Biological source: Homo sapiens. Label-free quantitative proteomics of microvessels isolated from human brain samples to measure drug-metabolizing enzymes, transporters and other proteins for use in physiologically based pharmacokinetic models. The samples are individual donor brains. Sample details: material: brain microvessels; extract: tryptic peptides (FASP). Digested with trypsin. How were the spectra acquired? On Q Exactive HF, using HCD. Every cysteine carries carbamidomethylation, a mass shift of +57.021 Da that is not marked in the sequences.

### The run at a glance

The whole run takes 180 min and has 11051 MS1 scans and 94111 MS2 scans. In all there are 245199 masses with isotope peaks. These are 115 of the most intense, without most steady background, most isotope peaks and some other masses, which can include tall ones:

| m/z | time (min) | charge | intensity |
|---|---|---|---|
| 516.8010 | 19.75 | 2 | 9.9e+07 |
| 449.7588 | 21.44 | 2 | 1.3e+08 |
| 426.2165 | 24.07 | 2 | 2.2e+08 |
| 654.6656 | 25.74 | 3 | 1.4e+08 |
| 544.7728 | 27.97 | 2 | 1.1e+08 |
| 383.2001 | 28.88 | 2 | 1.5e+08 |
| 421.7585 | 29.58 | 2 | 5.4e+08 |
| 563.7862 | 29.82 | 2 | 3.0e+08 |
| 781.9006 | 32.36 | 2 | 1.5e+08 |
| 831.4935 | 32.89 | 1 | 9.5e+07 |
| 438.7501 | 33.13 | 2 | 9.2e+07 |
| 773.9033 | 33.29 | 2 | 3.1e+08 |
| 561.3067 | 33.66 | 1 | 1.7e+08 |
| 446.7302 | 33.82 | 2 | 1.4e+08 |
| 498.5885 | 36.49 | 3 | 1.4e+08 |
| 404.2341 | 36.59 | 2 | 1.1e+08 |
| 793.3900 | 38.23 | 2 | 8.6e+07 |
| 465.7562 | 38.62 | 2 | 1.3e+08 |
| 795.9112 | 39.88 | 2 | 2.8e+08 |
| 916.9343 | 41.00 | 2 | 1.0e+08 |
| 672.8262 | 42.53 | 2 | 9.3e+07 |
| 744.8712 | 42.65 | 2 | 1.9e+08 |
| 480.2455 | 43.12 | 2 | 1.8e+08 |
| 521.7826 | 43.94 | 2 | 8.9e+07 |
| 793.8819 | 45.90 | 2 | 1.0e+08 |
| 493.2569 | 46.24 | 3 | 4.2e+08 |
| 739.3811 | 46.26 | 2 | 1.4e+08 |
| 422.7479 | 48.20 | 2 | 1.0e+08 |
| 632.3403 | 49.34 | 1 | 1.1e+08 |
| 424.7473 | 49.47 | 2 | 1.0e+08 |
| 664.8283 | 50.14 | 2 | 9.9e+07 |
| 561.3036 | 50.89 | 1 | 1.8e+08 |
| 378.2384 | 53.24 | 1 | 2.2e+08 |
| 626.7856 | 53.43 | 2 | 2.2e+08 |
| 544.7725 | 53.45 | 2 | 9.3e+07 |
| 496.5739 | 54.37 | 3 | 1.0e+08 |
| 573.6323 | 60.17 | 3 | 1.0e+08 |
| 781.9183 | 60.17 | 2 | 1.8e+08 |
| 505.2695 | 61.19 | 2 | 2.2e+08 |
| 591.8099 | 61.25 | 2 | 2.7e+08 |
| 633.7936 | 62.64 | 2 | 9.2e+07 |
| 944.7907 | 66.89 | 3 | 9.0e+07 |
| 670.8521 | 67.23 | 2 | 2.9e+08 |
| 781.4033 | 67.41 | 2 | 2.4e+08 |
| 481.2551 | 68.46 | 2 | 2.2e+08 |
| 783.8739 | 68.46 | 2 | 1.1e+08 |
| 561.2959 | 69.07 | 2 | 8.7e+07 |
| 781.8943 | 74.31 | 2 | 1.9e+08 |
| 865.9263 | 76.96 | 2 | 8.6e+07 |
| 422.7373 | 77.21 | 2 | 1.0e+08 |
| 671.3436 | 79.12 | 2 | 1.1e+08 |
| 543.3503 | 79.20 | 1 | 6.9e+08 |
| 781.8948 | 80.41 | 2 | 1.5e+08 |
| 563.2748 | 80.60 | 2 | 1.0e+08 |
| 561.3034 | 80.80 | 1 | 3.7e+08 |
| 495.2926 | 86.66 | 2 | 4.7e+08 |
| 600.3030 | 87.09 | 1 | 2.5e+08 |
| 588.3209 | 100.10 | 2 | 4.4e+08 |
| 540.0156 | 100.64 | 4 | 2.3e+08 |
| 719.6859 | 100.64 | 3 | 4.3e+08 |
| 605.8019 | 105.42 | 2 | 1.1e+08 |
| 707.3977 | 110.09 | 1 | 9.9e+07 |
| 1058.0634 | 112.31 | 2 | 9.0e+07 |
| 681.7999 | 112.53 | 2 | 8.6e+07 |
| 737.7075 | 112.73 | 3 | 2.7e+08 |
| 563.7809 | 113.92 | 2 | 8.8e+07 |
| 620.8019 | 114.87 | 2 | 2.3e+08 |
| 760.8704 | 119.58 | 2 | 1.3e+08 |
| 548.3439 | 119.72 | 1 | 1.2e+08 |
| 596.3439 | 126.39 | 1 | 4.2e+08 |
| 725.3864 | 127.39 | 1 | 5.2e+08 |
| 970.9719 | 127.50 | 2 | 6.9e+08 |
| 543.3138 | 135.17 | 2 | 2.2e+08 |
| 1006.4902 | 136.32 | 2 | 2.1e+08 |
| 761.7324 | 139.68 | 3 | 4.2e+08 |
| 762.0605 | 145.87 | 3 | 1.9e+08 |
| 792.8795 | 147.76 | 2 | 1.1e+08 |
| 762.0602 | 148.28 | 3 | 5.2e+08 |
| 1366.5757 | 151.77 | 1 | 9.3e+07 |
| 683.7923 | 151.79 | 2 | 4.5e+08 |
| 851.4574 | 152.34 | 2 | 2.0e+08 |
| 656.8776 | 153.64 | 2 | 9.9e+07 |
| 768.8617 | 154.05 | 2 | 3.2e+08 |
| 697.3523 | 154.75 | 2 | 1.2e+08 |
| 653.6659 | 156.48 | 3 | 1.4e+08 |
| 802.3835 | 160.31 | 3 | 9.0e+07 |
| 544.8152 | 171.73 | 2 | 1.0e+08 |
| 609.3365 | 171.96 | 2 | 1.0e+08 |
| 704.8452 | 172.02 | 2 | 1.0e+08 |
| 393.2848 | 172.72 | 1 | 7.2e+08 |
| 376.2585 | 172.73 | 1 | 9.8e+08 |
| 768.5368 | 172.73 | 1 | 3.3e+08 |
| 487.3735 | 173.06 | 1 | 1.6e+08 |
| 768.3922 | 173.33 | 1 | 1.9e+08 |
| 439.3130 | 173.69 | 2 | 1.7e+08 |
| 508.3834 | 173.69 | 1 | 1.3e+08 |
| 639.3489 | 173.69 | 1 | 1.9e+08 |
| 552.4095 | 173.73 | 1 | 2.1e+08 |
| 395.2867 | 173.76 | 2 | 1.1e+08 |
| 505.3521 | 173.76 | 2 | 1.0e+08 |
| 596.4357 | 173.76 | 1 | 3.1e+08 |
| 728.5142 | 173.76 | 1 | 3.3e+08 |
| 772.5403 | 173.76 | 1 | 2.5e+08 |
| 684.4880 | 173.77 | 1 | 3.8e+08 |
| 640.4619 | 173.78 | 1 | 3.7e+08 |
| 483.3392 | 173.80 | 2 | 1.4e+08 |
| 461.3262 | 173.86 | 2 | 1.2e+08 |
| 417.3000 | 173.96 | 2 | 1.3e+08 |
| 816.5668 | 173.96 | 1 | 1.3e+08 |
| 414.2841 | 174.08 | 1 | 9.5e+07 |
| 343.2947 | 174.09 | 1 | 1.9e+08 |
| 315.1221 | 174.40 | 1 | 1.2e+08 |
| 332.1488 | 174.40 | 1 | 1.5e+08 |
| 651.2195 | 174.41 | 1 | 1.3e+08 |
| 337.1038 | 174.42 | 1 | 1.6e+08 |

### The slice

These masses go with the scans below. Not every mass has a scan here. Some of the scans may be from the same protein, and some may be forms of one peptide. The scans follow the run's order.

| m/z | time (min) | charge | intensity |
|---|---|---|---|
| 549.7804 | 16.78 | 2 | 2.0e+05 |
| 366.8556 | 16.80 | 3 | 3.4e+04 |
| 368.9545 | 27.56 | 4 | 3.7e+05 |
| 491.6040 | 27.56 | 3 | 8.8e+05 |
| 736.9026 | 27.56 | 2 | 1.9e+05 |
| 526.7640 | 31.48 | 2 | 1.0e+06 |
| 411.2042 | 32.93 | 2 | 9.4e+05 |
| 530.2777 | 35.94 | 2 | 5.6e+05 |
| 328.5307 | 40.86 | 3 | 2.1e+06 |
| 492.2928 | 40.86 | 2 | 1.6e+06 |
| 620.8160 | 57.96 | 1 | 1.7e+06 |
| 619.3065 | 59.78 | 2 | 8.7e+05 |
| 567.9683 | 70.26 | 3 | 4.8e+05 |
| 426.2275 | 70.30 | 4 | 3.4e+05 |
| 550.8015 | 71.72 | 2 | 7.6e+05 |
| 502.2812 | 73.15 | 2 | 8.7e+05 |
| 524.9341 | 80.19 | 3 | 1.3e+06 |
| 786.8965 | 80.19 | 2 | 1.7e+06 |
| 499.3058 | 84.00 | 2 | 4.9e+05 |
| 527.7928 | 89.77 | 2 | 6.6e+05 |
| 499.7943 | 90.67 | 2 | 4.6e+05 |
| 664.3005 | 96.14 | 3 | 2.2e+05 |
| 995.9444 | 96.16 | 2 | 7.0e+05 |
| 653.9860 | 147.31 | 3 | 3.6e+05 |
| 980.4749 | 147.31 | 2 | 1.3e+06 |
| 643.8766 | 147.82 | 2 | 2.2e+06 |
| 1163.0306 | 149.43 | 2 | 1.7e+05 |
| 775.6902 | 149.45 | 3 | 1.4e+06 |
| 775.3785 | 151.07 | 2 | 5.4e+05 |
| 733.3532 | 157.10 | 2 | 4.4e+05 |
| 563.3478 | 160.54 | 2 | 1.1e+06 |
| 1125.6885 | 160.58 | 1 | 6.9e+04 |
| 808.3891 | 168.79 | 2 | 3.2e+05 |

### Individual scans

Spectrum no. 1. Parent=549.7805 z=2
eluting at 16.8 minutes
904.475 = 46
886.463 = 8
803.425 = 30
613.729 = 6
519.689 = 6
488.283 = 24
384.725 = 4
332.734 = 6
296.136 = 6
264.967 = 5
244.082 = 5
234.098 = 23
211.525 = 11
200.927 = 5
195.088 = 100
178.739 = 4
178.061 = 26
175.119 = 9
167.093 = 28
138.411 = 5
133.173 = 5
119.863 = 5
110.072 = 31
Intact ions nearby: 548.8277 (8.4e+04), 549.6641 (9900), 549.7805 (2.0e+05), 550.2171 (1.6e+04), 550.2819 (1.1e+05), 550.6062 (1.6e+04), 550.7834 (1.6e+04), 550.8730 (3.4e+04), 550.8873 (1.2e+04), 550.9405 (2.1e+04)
ID: GHTTVDELAR
ID confidence: 0.85
Peak identities: y1+ at 175.119 | y4+ at 488.283 | y7+ at 803.425 | y8+ at 904.475 | b2+ at 195.088 | b3+ at 296.136 | y8-H2O+ at 886.463 | a2+ at 167.093 | imm H at 110.072

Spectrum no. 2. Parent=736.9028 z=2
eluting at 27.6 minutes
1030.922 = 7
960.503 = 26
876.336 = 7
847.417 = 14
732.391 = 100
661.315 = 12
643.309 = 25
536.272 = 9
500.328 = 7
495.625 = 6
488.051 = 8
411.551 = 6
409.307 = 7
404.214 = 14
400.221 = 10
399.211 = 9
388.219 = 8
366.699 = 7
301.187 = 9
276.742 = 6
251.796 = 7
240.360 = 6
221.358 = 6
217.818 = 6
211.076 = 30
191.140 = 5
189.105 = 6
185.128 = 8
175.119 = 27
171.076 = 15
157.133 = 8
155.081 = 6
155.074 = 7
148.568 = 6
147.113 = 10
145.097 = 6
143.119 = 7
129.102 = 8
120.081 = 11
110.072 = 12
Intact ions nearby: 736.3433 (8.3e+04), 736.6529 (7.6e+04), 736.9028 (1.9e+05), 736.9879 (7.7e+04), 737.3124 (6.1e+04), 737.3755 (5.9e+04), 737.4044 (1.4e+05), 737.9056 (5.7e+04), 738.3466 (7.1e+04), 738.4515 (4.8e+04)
ID: IATGGIIDPVHSHR
ID confidence: 0.99
Peak identities: y1+ at 175.119 | y3+ at 399.211 | y4+ at 536.272 | y6+ at 732.391 | y7+ at 847.417 | y8+ at 960.503 | b2+ at 185.128 | b5+ at 400.221 | a2+ at 157.133 | imm H at 110.072

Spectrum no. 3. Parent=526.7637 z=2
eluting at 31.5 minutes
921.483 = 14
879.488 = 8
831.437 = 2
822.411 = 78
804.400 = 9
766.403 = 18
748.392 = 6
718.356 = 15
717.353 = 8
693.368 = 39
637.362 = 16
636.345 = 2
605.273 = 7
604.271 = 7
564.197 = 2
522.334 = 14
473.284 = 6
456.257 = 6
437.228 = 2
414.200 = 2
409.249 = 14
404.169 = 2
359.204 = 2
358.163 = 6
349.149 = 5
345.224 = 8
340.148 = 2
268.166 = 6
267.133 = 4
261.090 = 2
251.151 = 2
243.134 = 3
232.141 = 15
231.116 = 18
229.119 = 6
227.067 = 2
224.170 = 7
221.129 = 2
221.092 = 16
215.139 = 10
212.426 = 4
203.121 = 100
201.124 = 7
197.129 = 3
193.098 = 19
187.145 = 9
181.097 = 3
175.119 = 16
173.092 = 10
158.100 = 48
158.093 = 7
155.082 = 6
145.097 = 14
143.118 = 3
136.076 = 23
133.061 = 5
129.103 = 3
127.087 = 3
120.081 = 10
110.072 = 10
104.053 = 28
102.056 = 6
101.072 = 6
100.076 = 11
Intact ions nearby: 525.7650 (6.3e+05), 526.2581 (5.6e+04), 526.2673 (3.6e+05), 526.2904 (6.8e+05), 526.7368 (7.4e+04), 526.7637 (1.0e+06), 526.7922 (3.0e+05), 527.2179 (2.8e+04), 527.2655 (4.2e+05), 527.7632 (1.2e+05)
ID: MVEGYQGLR
ID confidence: 0.99
Peak identities: y1+ at 175.119 | y3+ at 345.224 | y4+ at 473.284 | y5+ at 636.345 | y6+ at 693.368 | y7+ at 822.411 | y8+ at 921.483 | b2+ at 231.116 | y1-NH3+ at 158.093 | y4-NH3+ at 456.257 | y7-H2O+ at 804.400 | a2+ at 203.121 | int GY-CO at 193.098 | int VE-CO at 201.124 | int GY at 221.092 | int VE at 229.119 | int GYQ at 349.149 | imm Q at 101.072 | imm E at 102.056 | imm M at 104.053 | imm Y at 136.076

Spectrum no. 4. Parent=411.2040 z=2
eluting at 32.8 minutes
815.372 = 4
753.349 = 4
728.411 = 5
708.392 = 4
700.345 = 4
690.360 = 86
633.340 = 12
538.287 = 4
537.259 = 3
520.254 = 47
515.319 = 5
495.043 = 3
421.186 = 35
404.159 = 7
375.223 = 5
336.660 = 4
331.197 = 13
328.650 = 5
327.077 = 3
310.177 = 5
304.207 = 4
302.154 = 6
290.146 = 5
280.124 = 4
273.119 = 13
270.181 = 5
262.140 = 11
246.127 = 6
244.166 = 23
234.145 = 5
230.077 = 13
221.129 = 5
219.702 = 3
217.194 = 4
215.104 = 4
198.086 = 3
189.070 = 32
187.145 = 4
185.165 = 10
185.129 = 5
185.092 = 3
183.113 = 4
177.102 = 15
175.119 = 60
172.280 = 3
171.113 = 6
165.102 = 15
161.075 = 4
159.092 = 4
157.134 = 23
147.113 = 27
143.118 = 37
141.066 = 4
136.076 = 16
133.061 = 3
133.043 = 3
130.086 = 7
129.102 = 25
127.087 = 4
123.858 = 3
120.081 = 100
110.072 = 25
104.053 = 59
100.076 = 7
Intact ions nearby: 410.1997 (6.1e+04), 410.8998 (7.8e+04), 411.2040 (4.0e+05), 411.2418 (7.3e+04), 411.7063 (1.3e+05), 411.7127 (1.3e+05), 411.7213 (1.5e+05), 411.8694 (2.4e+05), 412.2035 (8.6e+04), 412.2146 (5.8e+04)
ID: MGLVMDR
ID confidence: 0.99
Peak identities: y1+ at 175.119 | y2+ at 290.146 | y3+ at 421.186 | y4+ at 520.254 | y5+ at 633.340 | y6+ at 690.360 | b2+ at 189.070 | b3+ at 302.154 | y2-NH3+ at 273.119 | y3-NH3+ at 404.159 | a2+ at 161.075 | int GL-CO at 143.118 | int GL at 171.113 | int GLV at 270.181 | imm M at 104.053

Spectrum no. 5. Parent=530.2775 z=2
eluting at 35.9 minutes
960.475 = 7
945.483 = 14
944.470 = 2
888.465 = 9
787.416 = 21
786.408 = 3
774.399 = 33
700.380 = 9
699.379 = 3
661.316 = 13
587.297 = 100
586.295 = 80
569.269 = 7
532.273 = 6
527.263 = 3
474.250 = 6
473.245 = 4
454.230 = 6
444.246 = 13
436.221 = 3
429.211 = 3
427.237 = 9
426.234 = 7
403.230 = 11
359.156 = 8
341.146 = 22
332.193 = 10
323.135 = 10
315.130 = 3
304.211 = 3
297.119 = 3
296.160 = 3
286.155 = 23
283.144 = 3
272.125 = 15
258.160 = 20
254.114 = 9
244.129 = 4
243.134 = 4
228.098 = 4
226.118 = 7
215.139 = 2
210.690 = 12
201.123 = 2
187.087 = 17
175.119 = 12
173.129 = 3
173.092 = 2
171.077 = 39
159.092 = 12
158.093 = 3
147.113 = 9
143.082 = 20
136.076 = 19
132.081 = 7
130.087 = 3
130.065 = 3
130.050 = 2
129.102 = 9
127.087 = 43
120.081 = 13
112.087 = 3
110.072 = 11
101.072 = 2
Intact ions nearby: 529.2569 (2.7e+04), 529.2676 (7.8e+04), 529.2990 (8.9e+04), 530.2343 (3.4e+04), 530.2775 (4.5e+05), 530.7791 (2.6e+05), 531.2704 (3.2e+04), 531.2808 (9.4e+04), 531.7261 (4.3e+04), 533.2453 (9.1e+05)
ID: VWLEEAGQK
ID confidence: 0.99
Peak identities: y1+ at 147.113 | y3+ at 332.193 | y4+ at 403.230 | y5+ at 532.273 | y6+ at 661.316 | y7+ at 774.399 | y8+ at 960.475 | b2+ at 286.155 | y1-H2O+ at 129.102 | y1-NH3+ at 130.087 | a2+ at 258.160 | imm Q at 101.072 | imm W at 159.092

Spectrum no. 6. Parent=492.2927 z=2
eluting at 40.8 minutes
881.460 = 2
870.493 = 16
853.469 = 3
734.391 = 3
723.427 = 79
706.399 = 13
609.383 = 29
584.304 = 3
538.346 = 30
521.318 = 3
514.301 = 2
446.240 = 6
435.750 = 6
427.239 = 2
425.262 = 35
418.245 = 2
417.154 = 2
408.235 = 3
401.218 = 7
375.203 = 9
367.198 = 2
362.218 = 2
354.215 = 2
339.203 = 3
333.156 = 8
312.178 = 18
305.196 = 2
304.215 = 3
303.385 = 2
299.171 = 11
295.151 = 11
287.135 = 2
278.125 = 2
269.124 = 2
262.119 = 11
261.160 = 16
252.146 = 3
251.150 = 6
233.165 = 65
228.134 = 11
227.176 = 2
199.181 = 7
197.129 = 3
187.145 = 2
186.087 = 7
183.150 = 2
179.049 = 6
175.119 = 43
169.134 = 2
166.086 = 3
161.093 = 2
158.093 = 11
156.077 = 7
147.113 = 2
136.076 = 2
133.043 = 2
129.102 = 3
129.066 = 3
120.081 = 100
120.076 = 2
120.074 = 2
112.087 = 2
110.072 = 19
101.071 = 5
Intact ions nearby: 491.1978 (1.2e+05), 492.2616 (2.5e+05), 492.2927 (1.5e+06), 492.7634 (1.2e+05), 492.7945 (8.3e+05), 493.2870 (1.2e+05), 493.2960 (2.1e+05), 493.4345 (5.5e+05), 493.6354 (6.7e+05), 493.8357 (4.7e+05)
ID: LFNAIIHR
ID confidence: 0.99
Peak identities: y1+ at 175.119 | y2+ at 312.178 | y3+ at 425.262 | y4+ at 538.346 | y5+ at 609.383 | y5++ at 305.196 | y6+ at 723.427 | y6++ at 362.218 | y7+ at 870.493 | y7++ at 435.750 | b2+ at 261.160 | b3+ at 375.203 | b4+ at 446.240 | y1-NH3+ at 158.093 | y2-NH3+ at 295.151 | y3-NH3+ at 408.235 | y4-NH3+ at 521.318 | y6-NH3+ at 706.399 | y7-NH3+ at 853.469 | y7-NH3++ at 427.239 | a2+ at 233.165 | a4+ at 418.245 | int NA at 186.087 | int II-CO at 199.181 | int II at 227.176 | int IH at 251.150 | int FN at 262.119 | int NAI at 299.171 | int FNA at 333.156 | imm H at 110.072 | imm R-NH3 at 112.087 | imm F at 120.081

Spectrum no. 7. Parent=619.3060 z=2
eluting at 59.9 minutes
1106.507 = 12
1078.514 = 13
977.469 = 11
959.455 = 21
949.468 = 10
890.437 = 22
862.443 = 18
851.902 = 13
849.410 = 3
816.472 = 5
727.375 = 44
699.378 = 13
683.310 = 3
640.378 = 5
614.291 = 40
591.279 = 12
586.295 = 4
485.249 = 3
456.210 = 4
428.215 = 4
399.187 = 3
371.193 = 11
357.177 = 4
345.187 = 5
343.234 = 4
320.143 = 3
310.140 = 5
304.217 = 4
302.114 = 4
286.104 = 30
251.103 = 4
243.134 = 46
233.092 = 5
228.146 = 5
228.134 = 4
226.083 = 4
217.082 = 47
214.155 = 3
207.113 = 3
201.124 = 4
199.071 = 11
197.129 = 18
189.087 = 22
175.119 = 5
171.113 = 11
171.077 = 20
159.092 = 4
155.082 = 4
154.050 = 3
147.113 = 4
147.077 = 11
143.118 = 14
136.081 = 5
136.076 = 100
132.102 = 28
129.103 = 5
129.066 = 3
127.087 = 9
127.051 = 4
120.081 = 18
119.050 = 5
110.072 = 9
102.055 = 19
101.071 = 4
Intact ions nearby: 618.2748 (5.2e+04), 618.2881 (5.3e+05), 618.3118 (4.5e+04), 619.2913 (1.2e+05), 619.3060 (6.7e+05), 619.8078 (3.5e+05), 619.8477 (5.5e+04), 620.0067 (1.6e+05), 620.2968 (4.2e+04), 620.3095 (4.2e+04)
ID: ARQEELYSEL
ID confidence: 0.99
Peak identities: y1+ at 132.102 | b2+ at 228.146 | b4+ at 485.249 | b5+ at 614.291 | b6+ at 727.375 | b7+ at 890.437 | b8+ at 977.469 | b9+ at 1106.507 | y2-H2O+ at 243.134 | b8-H2O+ at 959.455 | a5+ at 586.295 | a6+ at 699.378 | a7+ at 862.443 | a9+ at 1078.514 | int SE-CO at 189.087 | int SE-H2O at 199.071 | int SE at 217.082 | int YS-H2O at 233.092 | int YS at 251.103 | imm Q at 101.071 | imm E at 102.055 | imm Y at 136.076

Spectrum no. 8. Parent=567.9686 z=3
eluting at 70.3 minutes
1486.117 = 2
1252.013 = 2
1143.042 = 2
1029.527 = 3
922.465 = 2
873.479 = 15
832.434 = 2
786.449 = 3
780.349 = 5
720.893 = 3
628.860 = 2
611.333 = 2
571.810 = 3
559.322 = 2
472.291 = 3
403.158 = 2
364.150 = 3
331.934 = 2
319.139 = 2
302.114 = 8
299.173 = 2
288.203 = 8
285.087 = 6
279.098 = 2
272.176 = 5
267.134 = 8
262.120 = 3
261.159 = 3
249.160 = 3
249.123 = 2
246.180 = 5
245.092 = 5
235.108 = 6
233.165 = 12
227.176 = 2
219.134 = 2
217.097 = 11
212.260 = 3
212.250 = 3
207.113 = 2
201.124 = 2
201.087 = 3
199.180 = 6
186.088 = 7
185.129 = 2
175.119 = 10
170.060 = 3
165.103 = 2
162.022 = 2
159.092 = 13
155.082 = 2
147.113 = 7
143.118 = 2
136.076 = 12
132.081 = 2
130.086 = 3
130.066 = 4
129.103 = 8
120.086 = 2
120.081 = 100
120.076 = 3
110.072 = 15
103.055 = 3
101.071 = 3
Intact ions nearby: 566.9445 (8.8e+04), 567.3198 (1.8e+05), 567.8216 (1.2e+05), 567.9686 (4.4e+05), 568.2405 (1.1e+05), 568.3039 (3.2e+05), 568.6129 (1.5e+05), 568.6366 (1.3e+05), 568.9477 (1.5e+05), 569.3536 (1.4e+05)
ID: FNGQLLFDRPMHVK
ID confidence: 0.90
Peak identities: y1+ at 147.113 | y2+ at 246.180 | y5+ at 611.333 | y8+ at 1029.527 | y9++ at 571.810 | y12++ at 720.893 | b2+ at 262.120 | b3+ at 319.139 | y1-H2O+ at 129.103 | y1-NH3+ at 130.086 | b2-NH3+ at 245.092 | b3-NH3+ at 302.114 | int GQ at 186.088 | int LL-CO at 199.180 | int LL at 227.176 | int LF-CO at 233.165 | int LF at 261.159 | int GQL at 299.173 | imm Q at 101.071 | imm H at 110.072 | imm F at 120.081

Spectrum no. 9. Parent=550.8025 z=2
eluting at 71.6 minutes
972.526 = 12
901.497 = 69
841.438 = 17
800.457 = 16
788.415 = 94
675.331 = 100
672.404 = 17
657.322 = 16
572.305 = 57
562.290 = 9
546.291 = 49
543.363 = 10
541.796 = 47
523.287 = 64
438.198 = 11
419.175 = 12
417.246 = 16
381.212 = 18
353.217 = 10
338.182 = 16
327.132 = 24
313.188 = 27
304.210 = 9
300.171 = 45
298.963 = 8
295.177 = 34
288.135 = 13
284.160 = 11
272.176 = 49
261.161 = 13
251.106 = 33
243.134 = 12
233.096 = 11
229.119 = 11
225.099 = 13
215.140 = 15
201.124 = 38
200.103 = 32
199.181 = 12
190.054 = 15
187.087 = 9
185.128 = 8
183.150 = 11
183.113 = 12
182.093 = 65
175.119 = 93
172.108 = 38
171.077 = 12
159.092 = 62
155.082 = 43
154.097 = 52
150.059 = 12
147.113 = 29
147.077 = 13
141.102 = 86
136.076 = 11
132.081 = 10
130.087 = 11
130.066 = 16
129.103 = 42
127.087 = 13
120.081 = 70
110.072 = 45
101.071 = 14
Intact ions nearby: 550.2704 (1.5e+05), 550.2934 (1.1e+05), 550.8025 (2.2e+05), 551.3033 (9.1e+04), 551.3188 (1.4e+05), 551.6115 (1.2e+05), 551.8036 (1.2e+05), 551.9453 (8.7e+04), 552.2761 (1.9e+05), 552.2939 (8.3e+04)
ID: QALLEEIER
ID confidence: 0.99
Peak identities: y1+ at 175.119 | y3+ at 417.246 | y4+ at 546.291 | y5+ at 675.331 | y6+ at 788.415 | y7+ at 901.497 | b2+ at 200.103 | b3+ at 313.188 | y5-H2O+ at 657.322 | b2-H2O+ at 182.093 | b3-H2O+ at 295.177 | a1+ at 101.071 | a2+ at 172.108 | p-H2O++ at 541.796

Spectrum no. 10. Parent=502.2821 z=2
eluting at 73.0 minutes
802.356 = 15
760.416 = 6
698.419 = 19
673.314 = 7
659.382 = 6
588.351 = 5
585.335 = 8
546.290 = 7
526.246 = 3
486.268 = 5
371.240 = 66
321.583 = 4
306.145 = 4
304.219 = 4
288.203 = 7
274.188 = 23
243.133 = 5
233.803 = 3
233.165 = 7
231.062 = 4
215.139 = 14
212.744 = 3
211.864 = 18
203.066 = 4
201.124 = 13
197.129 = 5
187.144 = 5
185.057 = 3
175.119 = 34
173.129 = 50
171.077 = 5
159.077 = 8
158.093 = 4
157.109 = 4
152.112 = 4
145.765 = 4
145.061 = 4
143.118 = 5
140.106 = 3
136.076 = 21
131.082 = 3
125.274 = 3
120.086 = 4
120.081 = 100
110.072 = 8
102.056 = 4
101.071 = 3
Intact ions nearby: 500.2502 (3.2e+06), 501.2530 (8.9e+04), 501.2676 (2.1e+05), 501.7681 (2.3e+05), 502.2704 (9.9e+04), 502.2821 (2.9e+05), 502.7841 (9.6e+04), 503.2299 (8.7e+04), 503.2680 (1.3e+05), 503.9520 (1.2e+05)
ID: TGFLVDPVR
ID confidence: 0.99
Peak identities: y1+ at 175.119 | y2+ at 274.188 | y3+ at 371.240 | y4+ at 486.268 | y5+ at 585.335 | y6+ at 698.419 | b2+ at 159.077 | b3+ at 306.145 | y1-H2O+ at 157.109 | y1-NH3+ at 158.093 | a2+ at 131.082 | int PV at 197.129 | imm F at 120.081

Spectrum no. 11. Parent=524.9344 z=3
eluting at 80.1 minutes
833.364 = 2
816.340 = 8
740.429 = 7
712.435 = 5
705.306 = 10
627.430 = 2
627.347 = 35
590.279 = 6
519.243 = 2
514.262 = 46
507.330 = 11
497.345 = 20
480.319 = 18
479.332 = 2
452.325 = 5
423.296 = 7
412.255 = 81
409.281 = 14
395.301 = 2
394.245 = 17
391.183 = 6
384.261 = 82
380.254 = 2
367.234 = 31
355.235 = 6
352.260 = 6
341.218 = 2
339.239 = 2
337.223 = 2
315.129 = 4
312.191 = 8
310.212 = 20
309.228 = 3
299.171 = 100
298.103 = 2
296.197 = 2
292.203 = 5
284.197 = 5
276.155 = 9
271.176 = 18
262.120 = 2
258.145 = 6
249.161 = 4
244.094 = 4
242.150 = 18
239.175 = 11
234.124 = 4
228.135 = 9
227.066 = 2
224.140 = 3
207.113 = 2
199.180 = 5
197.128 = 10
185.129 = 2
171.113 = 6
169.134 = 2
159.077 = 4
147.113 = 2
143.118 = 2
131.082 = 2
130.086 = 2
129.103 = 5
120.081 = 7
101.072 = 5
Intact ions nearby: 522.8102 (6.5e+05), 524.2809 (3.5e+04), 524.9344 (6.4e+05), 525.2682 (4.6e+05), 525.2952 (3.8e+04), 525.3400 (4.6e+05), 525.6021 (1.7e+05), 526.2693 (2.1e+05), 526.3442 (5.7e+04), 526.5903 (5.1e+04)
ID: RLEDLLQDAQDEK
ID confidence: 0.99
Peak identities: y1+ at 147.113 | y2+ at 276.155 | y3+ at 391.183 | y4+ at 519.243 | y5+ at 590.279 | y6+ at 705.306 | y7+ at 833.364 | b4+ at 514.262 | b5+ at 627.347 | b6+ at 740.429 | y1-H2O+ at 129.103 | y1-NH3+ at 130.086 | y2-H2O+ at 258.145 | y7-NH3+ at 816.340 | a6+ at 712.435 | imm Q at 101.072

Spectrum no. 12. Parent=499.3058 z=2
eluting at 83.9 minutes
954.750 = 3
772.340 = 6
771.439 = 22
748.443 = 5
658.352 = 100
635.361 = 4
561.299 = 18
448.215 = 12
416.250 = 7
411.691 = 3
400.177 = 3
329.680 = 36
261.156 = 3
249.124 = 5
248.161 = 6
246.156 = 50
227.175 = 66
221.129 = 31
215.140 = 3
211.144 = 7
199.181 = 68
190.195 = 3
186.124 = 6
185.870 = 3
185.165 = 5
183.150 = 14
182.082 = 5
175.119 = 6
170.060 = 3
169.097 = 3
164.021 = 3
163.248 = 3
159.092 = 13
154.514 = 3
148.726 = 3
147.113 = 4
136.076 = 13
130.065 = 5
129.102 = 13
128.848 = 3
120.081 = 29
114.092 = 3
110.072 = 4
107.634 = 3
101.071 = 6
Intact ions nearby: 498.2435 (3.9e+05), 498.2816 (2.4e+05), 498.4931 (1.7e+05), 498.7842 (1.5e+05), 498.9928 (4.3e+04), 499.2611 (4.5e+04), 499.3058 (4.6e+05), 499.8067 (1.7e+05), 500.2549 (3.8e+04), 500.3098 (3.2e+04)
ID: LLLPLSDAR
ID confidence: 0.99
Peak identities: y1+ at 175.119 | y2+ at 246.156 | y4+ at 448.215 | y5+ at 561.299 | y6+ at 658.352 | y6++ at 329.680 | y7+ at 771.439 | b2+ at 227.175 | a2+ at 199.181 | int LP-CO at 183.150 | int LP at 211.144

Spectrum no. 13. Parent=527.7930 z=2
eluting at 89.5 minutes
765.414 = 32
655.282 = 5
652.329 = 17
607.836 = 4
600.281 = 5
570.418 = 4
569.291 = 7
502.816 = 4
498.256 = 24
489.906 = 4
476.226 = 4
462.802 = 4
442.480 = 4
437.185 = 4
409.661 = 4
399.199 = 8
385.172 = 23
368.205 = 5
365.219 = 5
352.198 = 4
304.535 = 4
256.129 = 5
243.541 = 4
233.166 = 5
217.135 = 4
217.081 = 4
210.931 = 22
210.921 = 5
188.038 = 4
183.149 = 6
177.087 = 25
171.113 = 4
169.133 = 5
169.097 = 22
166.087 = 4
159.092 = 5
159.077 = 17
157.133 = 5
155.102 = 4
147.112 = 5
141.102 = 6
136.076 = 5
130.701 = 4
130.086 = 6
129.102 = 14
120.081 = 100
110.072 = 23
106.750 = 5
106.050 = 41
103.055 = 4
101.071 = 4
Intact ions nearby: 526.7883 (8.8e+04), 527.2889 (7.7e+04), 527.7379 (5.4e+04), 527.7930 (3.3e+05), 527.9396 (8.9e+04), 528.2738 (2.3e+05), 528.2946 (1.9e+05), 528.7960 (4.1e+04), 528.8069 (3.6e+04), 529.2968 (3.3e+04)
ID: APVPASELLAS
ID confidence: 0.99
Peak identities: y1+ at 106.050 | y2+ at 177.087 | b2+ at 169.097 | b4+ at 365.219 | b7+ at 652.329 | b8+ at 765.414 | y2-H2O+ at 159.077 | a2+ at 141.102 | int PAS at 256.129 | int PASE at 385.172 | int PASEL at 498.256

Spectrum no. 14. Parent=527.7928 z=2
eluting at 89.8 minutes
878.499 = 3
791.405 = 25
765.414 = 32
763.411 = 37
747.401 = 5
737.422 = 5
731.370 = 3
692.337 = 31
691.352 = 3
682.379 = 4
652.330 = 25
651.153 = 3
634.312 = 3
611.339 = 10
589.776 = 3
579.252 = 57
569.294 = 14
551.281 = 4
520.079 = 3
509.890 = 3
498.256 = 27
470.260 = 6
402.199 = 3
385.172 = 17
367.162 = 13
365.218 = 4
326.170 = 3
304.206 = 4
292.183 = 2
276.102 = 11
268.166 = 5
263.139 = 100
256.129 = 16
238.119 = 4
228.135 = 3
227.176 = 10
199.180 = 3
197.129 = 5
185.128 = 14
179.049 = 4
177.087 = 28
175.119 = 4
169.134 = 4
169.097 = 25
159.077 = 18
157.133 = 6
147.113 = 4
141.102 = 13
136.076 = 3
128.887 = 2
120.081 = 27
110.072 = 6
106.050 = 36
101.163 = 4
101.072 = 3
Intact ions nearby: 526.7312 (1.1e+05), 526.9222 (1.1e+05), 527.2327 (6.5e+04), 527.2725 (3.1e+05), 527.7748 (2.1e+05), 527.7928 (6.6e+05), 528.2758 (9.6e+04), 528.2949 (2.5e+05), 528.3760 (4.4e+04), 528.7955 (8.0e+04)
The same precursor as scan 13 and at about the same time. Shared peaks include scan 13's b2+, b4+, b7+, b8+, y1+ and y2+.
ID: APVPASELLAS
ID confidence: 0.99
Peak identities: y1+ at 106.050 | y2+ at 177.087 | b2+ at 169.097 | b3+ at 268.166 | b4+ at 365.218 | b7+ at 652.330 | b8+ at 765.414 | b9+ at 878.499 | y2-H2O+ at 159.077 | b8-H2O+ at 747.401 | a2+ at 141.102 | a8+ at 737.422 | int PAS-H2O at 238.119 | int PAS at 256.129 | int PASE at 385.172 | int PASEL at 498.256 | int PASELL at 611.339

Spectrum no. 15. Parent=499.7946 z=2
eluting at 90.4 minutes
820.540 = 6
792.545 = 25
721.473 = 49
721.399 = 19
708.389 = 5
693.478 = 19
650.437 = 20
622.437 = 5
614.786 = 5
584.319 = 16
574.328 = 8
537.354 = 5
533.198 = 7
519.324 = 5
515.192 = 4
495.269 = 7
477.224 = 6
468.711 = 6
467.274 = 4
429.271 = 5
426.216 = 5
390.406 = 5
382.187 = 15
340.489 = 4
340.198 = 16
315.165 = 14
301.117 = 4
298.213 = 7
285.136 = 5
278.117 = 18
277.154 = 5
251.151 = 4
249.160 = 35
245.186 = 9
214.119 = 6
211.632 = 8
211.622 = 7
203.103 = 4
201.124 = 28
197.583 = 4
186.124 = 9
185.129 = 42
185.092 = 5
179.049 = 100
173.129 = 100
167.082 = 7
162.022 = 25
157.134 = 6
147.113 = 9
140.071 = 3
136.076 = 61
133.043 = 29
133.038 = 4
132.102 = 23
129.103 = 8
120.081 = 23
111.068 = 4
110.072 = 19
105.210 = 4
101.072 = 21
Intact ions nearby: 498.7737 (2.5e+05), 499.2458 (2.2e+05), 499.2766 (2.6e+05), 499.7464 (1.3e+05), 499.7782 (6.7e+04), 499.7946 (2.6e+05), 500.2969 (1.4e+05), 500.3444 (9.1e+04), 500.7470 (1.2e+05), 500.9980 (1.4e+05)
ID: GRLPLLAVC
ID confidence: 0.95
Peak identities: y1+ at 179.049 | y2+ at 278.117 | b5+ at 537.354 | b6+ at 650.437 | b7+ at 721.473 | b8+ at 820.540 | a6+ at 622.437 | a7+ at 693.478 | a8+ at 792.545 | int LLA at 298.213 | imm C(cam) at 133.043

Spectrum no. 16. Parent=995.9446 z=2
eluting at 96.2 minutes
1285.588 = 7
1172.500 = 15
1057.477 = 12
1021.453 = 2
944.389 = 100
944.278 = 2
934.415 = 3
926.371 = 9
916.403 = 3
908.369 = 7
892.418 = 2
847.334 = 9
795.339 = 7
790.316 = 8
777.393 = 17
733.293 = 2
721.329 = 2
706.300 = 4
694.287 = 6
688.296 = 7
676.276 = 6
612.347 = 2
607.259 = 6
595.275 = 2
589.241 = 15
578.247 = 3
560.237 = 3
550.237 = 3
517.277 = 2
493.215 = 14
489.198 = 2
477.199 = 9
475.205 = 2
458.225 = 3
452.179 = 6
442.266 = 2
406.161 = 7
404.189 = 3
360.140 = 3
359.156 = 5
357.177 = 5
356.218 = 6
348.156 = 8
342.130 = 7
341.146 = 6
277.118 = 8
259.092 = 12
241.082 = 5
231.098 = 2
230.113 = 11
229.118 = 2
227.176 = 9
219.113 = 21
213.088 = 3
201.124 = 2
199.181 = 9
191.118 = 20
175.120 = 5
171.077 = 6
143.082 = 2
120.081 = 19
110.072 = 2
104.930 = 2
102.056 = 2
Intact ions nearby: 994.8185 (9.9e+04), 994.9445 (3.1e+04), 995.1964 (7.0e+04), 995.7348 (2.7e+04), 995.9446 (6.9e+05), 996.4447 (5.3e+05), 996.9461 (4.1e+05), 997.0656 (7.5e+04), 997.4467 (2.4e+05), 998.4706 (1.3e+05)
ID: AFEETQIDIPGGGSHGGSTM
ID confidence: 0.99
Peak identities: y5+ at 452.179 | y6+ at 589.241 | y7+ at 676.276 | y8+ at 733.293 | y9+ at 790.316 | y10+ at 847.334 | y11+ at 944.389 | y12+ at 1057.477 | y13+ at 1172.500 | y14+ at 1285.588 | b2+ at 219.113 | b3+ at 348.156 | b4+ at 477.199 | b5+ at 578.247 | b6+ at 706.300 | b8+ at 934.415 | y11-H2O+ at 926.371 | b5-H2O+ at 560.237 | b6-H2O+ at 688.296 | b8-H2O+ at 916.403 | a2+ at 191.118 | int ID-CO at 201.124 | int ET-H2O at 213.088 | int ID at 229.118 | int TQ at 230.113 | int ET at 231.098 | int EE-H2O at 241.082 | int EE at 259.092 | int FE at 277.118 | int ETQ-H2O at 341.146 | int EET-H2O at 342.130 | int QID at 357.177 | int ETQ at 359.156 | int EET at 360.140 | int FEE at 406.161 | int TQID at 458.225 | int PGGGSH at 493.215 | imm E at 102.056 | imm H at 110.072 | imm F at 120.081

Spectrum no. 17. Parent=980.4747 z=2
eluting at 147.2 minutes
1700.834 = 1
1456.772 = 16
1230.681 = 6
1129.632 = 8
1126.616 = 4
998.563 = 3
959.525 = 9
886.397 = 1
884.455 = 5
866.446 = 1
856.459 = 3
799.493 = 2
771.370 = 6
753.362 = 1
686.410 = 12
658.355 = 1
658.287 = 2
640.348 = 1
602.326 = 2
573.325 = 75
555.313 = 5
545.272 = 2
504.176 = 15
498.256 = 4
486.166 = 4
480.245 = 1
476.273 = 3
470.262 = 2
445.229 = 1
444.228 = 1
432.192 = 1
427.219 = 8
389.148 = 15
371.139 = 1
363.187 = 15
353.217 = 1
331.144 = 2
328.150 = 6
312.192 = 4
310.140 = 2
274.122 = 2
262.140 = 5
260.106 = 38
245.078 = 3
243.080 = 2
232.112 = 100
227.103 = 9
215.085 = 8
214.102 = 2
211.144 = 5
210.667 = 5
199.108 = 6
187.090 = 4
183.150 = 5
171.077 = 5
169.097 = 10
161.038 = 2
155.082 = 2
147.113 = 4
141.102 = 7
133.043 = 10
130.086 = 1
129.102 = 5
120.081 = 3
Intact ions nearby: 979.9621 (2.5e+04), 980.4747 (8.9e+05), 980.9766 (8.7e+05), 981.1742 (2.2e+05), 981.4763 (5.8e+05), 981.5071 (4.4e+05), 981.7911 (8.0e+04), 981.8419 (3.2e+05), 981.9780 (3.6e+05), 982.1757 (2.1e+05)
ID: CVEDPETGLCLLPLTDK
ID confidence: 0.99
Peak identities: y1+ at 147.113 | y2+ at 262.140 | y3+ at 363.187 | y4+ at 476.273 | y5+ at 573.325 | y6+ at 686.410 | y7+ at 799.493 | y8+ at 959.525 | y10+ at 1129.632 | y11+ at 1230.681 | y13+ at 1456.772 | y15+ at 1700.834 | b2+ at 260.106 | b3+ at 389.148 | b4+ at 504.176 | y1-H2O+ at 129.102 | y1-NH3+ at 130.086 | y5-H2O+ at 555.313 | b3-H2O+ at 371.139 | b4-H2O+ at 486.166 | a1+ at 133.043 | a2+ at 232.112 | int LP-CO at 183.150 | int PE-CO at 199.108 | int LP at 211.144 | int PE at 227.103 | int ED at 245.078 | int LC at 274.122 | int PET-H2O at 310.140 | int PLT at 312.192 | int PET at 328.150 | int GLC at 331.144 | int PLTD at 427.219 | int TGLC at 432.192 | int GLCL at 444.228 | int PETGL at 498.256 | int PETGLC at 658.287

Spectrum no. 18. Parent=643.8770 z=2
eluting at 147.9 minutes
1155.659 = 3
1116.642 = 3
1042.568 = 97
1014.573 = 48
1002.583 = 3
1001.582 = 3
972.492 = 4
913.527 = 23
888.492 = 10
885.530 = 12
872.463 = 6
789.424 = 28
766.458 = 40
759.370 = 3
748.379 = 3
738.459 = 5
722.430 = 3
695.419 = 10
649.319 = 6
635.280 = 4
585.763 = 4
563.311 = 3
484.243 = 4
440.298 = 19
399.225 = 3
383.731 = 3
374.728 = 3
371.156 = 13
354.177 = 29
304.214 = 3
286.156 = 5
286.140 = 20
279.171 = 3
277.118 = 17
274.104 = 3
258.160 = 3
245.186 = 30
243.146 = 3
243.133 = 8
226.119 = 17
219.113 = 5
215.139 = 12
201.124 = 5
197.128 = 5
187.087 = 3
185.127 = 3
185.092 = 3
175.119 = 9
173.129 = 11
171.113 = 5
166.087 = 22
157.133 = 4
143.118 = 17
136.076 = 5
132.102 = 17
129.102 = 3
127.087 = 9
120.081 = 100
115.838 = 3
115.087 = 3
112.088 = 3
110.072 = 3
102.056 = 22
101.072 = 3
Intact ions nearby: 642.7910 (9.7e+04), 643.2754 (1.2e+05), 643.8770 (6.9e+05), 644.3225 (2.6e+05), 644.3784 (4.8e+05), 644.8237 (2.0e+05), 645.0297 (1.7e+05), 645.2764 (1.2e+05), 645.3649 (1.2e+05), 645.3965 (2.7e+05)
ID: GIIRPGTAFELL
ID confidence: 0.99
Peak identities: y1+ at 132.102 | y2+ at 245.186 | y10+ at 1116.642 | b2+ at 171.113 | b4+ at 440.298 | b7+ at 695.419 | b8+ at 766.458 | b8++ at 383.731 | b9+ at 913.527 | b10+ at 1042.568 | b11+ at 1155.659 | b8-H2O++ at 374.728 | a2+ at 143.118 | a8+ at 738.459 | a9+ at 885.530 | a10+ at 1014.573 | int EL-CO at 215.139 | int AF at 219.113 | int EL at 243.133 | int FE at 277.118 | imm E at 102.056 | imm R-NH3 at 112.088 | imm F at 120.081

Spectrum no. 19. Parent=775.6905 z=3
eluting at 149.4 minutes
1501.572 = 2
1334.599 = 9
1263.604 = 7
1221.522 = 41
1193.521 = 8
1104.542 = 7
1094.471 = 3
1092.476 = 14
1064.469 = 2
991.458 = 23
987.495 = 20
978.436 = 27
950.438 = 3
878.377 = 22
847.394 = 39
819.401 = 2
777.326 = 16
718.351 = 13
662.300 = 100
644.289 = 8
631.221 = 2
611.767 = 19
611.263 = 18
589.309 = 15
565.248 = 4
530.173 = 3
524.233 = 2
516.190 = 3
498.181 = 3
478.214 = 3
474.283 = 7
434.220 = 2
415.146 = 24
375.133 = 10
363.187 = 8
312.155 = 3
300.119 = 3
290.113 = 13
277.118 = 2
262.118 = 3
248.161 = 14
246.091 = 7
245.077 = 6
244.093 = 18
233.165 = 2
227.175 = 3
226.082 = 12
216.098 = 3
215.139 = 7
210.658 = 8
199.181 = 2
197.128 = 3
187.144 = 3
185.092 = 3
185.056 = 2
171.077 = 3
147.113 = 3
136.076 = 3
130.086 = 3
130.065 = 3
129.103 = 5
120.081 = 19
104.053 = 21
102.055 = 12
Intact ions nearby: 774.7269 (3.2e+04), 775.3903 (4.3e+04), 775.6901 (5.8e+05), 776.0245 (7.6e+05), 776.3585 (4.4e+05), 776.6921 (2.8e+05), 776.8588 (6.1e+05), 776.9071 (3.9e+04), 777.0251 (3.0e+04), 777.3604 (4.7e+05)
ID: RGLFDEEMNEILTDPSDDTK
ID confidence: 0.99
Peak identities: y1+ at 147.113 | y2+ at 248.161 | y3+ at 363.187 | y4+ at 478.214 | y5+ at 565.248 | y6+ at 662.300 | y7+ at 777.326 | y8+ at 878.377 | y9+ at 991.458 | y10+ at 1104.542 | b4+ at 474.283 | b5+ at 589.309 | b6+ at 718.351 | b7+ at 847.394 | b8+ at 978.436 | b9+ at 1092.476 | b10+ at 1221.522 | b10++ at 611.263 | b11+ at 1334.599 | y1-H2O+ at 129.103 | y1-NH3+ at 130.086 | y6-H2O+ at 644.289 | a7+ at 819.401 | a8+ at 950.438 | a10+ at 1193.521 | int PS at 185.092 | int LT-CO at 187.144 | int LT-H2O at 197.128 | int IL-CO at 199.181 | int LT at 215.139 | int NE-CO at 216.098 | int NE-H2O at 226.082 | int IL at 227.175 | int NE at 244.093 | int DE at 245.077 | int MN at 246.091 | int DPS at 300.119 | int EMN at 375.133 | int DPSD at 415.146 | int PSDDT at 516.190 | imm E at 102.055 | imm M at 104.053 | imm F at 120.081 | b10++ 13C at 611.767

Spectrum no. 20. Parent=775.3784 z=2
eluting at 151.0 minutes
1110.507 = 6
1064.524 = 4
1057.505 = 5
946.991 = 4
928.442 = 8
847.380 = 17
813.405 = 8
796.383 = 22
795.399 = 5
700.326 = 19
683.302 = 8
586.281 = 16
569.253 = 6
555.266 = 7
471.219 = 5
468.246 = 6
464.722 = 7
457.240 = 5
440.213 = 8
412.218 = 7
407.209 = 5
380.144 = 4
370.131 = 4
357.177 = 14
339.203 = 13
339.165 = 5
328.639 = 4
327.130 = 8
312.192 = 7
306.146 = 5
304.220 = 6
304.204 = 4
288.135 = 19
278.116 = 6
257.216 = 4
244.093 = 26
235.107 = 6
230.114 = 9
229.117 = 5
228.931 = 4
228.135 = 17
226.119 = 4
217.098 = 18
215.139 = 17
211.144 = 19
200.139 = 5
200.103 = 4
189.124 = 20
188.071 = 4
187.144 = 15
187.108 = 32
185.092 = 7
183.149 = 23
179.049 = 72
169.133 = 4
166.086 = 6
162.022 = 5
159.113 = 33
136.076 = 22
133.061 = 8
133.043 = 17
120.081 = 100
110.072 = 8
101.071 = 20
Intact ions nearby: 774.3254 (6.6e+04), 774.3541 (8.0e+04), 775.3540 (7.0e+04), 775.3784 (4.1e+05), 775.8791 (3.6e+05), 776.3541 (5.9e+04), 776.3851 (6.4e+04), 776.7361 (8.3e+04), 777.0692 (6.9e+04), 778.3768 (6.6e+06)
ID: QTNLENLDQAFSVA
ID confidence: 0.99
Peak identities: y2+ at 189.124 | b2+ at 230.114 | b4+ at 457.240 | b5+ at 586.281 | b6+ at 700.326 | b7+ at 813.405 | b8+ at 928.442 | b3-NH3+ at 327.130 | b4-NH3+ at 440.213 | b5-NH3+ at 569.253 | b6-NH3+ at 683.302 | b7-H2O+ at 795.399 | b7-NH3+ at 796.383 | b10-NH3+ at 1110.507 | a1+ at 101.071 | int AFS-H2O at 288.135 | int AFS at 306.146 | int NLE-H2O at 339.165 | int NLE at 357.177 | int NLEN at 471.219 | imm F at 120.081

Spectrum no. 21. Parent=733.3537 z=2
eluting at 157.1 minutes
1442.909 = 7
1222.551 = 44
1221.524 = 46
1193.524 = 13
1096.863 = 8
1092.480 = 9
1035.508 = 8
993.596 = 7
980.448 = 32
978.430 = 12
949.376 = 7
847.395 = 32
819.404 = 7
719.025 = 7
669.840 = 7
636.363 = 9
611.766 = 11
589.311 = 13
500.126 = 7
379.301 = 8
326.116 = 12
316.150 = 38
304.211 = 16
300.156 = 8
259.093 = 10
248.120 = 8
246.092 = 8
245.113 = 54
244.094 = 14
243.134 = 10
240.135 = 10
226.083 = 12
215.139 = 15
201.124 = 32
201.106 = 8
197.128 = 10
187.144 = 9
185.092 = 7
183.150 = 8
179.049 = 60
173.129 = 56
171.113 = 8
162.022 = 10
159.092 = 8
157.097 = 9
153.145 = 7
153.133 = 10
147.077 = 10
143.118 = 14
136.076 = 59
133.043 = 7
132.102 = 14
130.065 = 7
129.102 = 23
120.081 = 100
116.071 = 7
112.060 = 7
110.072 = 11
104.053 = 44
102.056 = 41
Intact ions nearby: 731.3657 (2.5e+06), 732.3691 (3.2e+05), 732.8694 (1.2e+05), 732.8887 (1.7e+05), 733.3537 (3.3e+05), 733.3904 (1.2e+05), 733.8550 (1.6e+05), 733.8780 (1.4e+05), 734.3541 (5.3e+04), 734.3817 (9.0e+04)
Against scan 19, the neutral mass is about 859.36 Da lighter. Recurring here: scan 19's b5+, b7+, b8+, b9+ and b10+. Shifted by that mass: that scan's y9+ to 132.102 (y1+ here).
ID: RGLFDEEMNEIL
ID confidence: 0.85
Peak identities: y1+ at 132.102 | b5+ at 589.311 | b7+ at 847.395 | b8+ at 978.430 | b9+ at 1092.480 | b10+ at 1221.524 | a7+ at 819.404 | a10+ at 1193.524 | imm E at 102.056 | imm M at 104.053 | imm F at 120.081

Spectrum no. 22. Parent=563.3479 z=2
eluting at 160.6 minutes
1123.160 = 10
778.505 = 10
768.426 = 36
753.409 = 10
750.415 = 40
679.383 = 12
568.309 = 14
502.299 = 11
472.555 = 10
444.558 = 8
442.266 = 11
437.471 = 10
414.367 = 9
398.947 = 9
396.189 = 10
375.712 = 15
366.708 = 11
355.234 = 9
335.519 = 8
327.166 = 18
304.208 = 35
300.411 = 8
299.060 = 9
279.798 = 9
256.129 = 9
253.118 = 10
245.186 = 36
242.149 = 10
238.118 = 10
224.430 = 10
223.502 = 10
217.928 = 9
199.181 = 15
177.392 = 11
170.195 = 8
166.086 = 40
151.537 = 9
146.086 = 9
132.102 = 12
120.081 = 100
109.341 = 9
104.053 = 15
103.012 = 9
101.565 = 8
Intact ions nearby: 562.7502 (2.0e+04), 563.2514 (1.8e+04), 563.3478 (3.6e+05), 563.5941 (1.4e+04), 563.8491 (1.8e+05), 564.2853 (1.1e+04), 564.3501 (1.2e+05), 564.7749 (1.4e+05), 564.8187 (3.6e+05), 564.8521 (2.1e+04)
ID: QLLSPGTALIL
ID confidence: 0.99
Peak identities: y1+ at 132.102 | y2+ at 245.186 | b2+ at 242.149 | b3+ at 355.234 | b4+ at 442.266 | b8+ at 768.426 | b7-H2O+ at 679.383 | b8-H2O+ at 750.415 | int PGT-H2O at 238.118 | int PGT at 256.129 | int PGTA at 327.166

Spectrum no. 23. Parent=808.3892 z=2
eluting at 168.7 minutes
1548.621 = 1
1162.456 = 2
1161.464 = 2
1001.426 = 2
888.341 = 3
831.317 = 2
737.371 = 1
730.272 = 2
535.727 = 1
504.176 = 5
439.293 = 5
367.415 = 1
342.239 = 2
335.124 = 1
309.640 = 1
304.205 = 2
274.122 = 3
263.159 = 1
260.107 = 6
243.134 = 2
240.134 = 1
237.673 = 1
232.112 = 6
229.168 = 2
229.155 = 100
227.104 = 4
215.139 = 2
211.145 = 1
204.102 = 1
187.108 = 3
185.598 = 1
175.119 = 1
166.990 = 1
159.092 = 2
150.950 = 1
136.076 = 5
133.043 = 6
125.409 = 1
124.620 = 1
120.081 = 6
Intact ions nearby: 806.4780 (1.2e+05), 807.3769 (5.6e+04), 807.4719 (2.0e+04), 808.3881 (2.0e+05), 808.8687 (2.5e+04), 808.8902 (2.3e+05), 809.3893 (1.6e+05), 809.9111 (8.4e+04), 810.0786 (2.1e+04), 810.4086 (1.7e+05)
Against scan 17, the neutral mass is about 344.17 Da lighter. Shared peaks include that scan's b2+ and b4+. Moved by the same mass: scan 17's y5+ to 229.155 (y2+ here), y6+ to 342.239 (y3+ here).
ID: CVEDPETGLCLLPL
ID confidence: 0.99
Peak identities: y2+ at 229.155 | y3+ at 342.239 | b2+ at 260.107 | b4+ at 504.176 | b6+ at 730.272 | b7+ at 831.317 | b8+ at 888.341 | b9+ at 1001.426 | b10+ at 1161.464 | y2-H2O+ at 211.145 | a1+ at 133.043 | a2+ at 232.112 | int PE at 227.104 | int LC at 274.122

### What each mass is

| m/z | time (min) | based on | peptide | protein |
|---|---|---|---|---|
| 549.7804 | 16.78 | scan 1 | GHTTVDELAR | PLEC |
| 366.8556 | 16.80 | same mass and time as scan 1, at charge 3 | GHTTVDELAR | PLEC |
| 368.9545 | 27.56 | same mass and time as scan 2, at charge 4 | IATGGIIDPVHSHR | PLEC (or a close relative) |
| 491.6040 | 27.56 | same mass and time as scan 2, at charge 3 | IATGGIIDPVHSHR | PLEC (or a close relative) |
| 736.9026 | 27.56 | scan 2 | IATGGIIDPVHSHR | PLEC (or a close relative) |
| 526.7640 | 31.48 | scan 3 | MVEGYQGLR | PLEC |
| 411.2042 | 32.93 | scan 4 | MGLVMDR | HNRNPM |
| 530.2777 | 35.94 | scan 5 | VWLEEAGQK | PLEC |
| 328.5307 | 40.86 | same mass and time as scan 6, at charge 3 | LFNAIIHR | PLEC |
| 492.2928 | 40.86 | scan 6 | LFNAIIHR | PLEC |
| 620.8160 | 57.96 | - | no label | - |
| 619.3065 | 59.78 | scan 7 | ARQEELYSEL | PLEC |
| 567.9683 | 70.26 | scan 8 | FNGQLLFDRPMHVK | HNRNPM |
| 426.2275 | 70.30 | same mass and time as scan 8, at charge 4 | FNGQLLFDRPMHVK | HNRNPM |
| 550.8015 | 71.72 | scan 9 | QALLEEIER | PLEC |
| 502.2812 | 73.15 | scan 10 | TGFLVDPVR | PLEC |
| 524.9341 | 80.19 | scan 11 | RLEDLLQDAQDEK | PLEC |
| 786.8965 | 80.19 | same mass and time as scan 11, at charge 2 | RLEDLLQDAQDEK | PLEC |
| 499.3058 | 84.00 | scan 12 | LLLPLSDAR | PLEC |
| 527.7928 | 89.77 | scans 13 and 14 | APVPASELLAS | PLEC |
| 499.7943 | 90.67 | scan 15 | GRLPLLAVC | PLEC |
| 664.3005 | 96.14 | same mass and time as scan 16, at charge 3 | AFEETQIDIPGGGSHGGSTM | PLEC |
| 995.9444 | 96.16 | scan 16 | AFEETQIDIPGGGSHGGSTM | PLEC |
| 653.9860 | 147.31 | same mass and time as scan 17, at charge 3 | CVEDPETGLCLLPLTDK | PLEC |
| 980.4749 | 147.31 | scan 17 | CVEDPETGLCLLPLTDK | PLEC |
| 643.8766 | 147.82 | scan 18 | GIIRPGTAFELL | PLEC |
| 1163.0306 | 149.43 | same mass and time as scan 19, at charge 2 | RGLFDEEMNEILTDPSDDTK | PLEC |
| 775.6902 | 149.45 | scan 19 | RGLFDEEMNEILTDPSDDTK | PLEC |
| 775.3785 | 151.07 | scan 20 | QTNLENLDQAFSVA | PLEC |
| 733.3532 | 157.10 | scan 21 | RGLFDEEMNEIL | PLEC |
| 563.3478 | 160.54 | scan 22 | QLLSPGTALIL | PLEC |
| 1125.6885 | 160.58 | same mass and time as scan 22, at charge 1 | QLLSPGTALIL | PLEC |
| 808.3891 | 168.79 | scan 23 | CVEDPETGLCLLPL | PLEC |

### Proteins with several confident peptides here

- Scans 1, 2, 3, 5, 6, 7, 9, 10, 11, 12, 13, 14, 15, 16, 17, 18, 19, 20, 21, 22 and 23: 20 peptides of Plectin (PLEC, Q15149). These scans cover residues 308-316, 329-336, 350-363, 896-908, 942-950, 1389-1397, 2812-2821, 2856-2866, 3008-3024, 3166-3174, 3356-3365, 3447-3457, 3532-3540, 3606-3619, 3703-3722, 4010-4018, 4093-4104 and 4206-4225 of its 4684 residues. 1 of the peptides could also come from a close relative.
- Scans 4 and 8: 2 peptides of Heterogeneous nuclear ribonucleoprotein M (HNRNPM, P52272). These scans cover residues 264-277 and 437-443 of its 730 residues.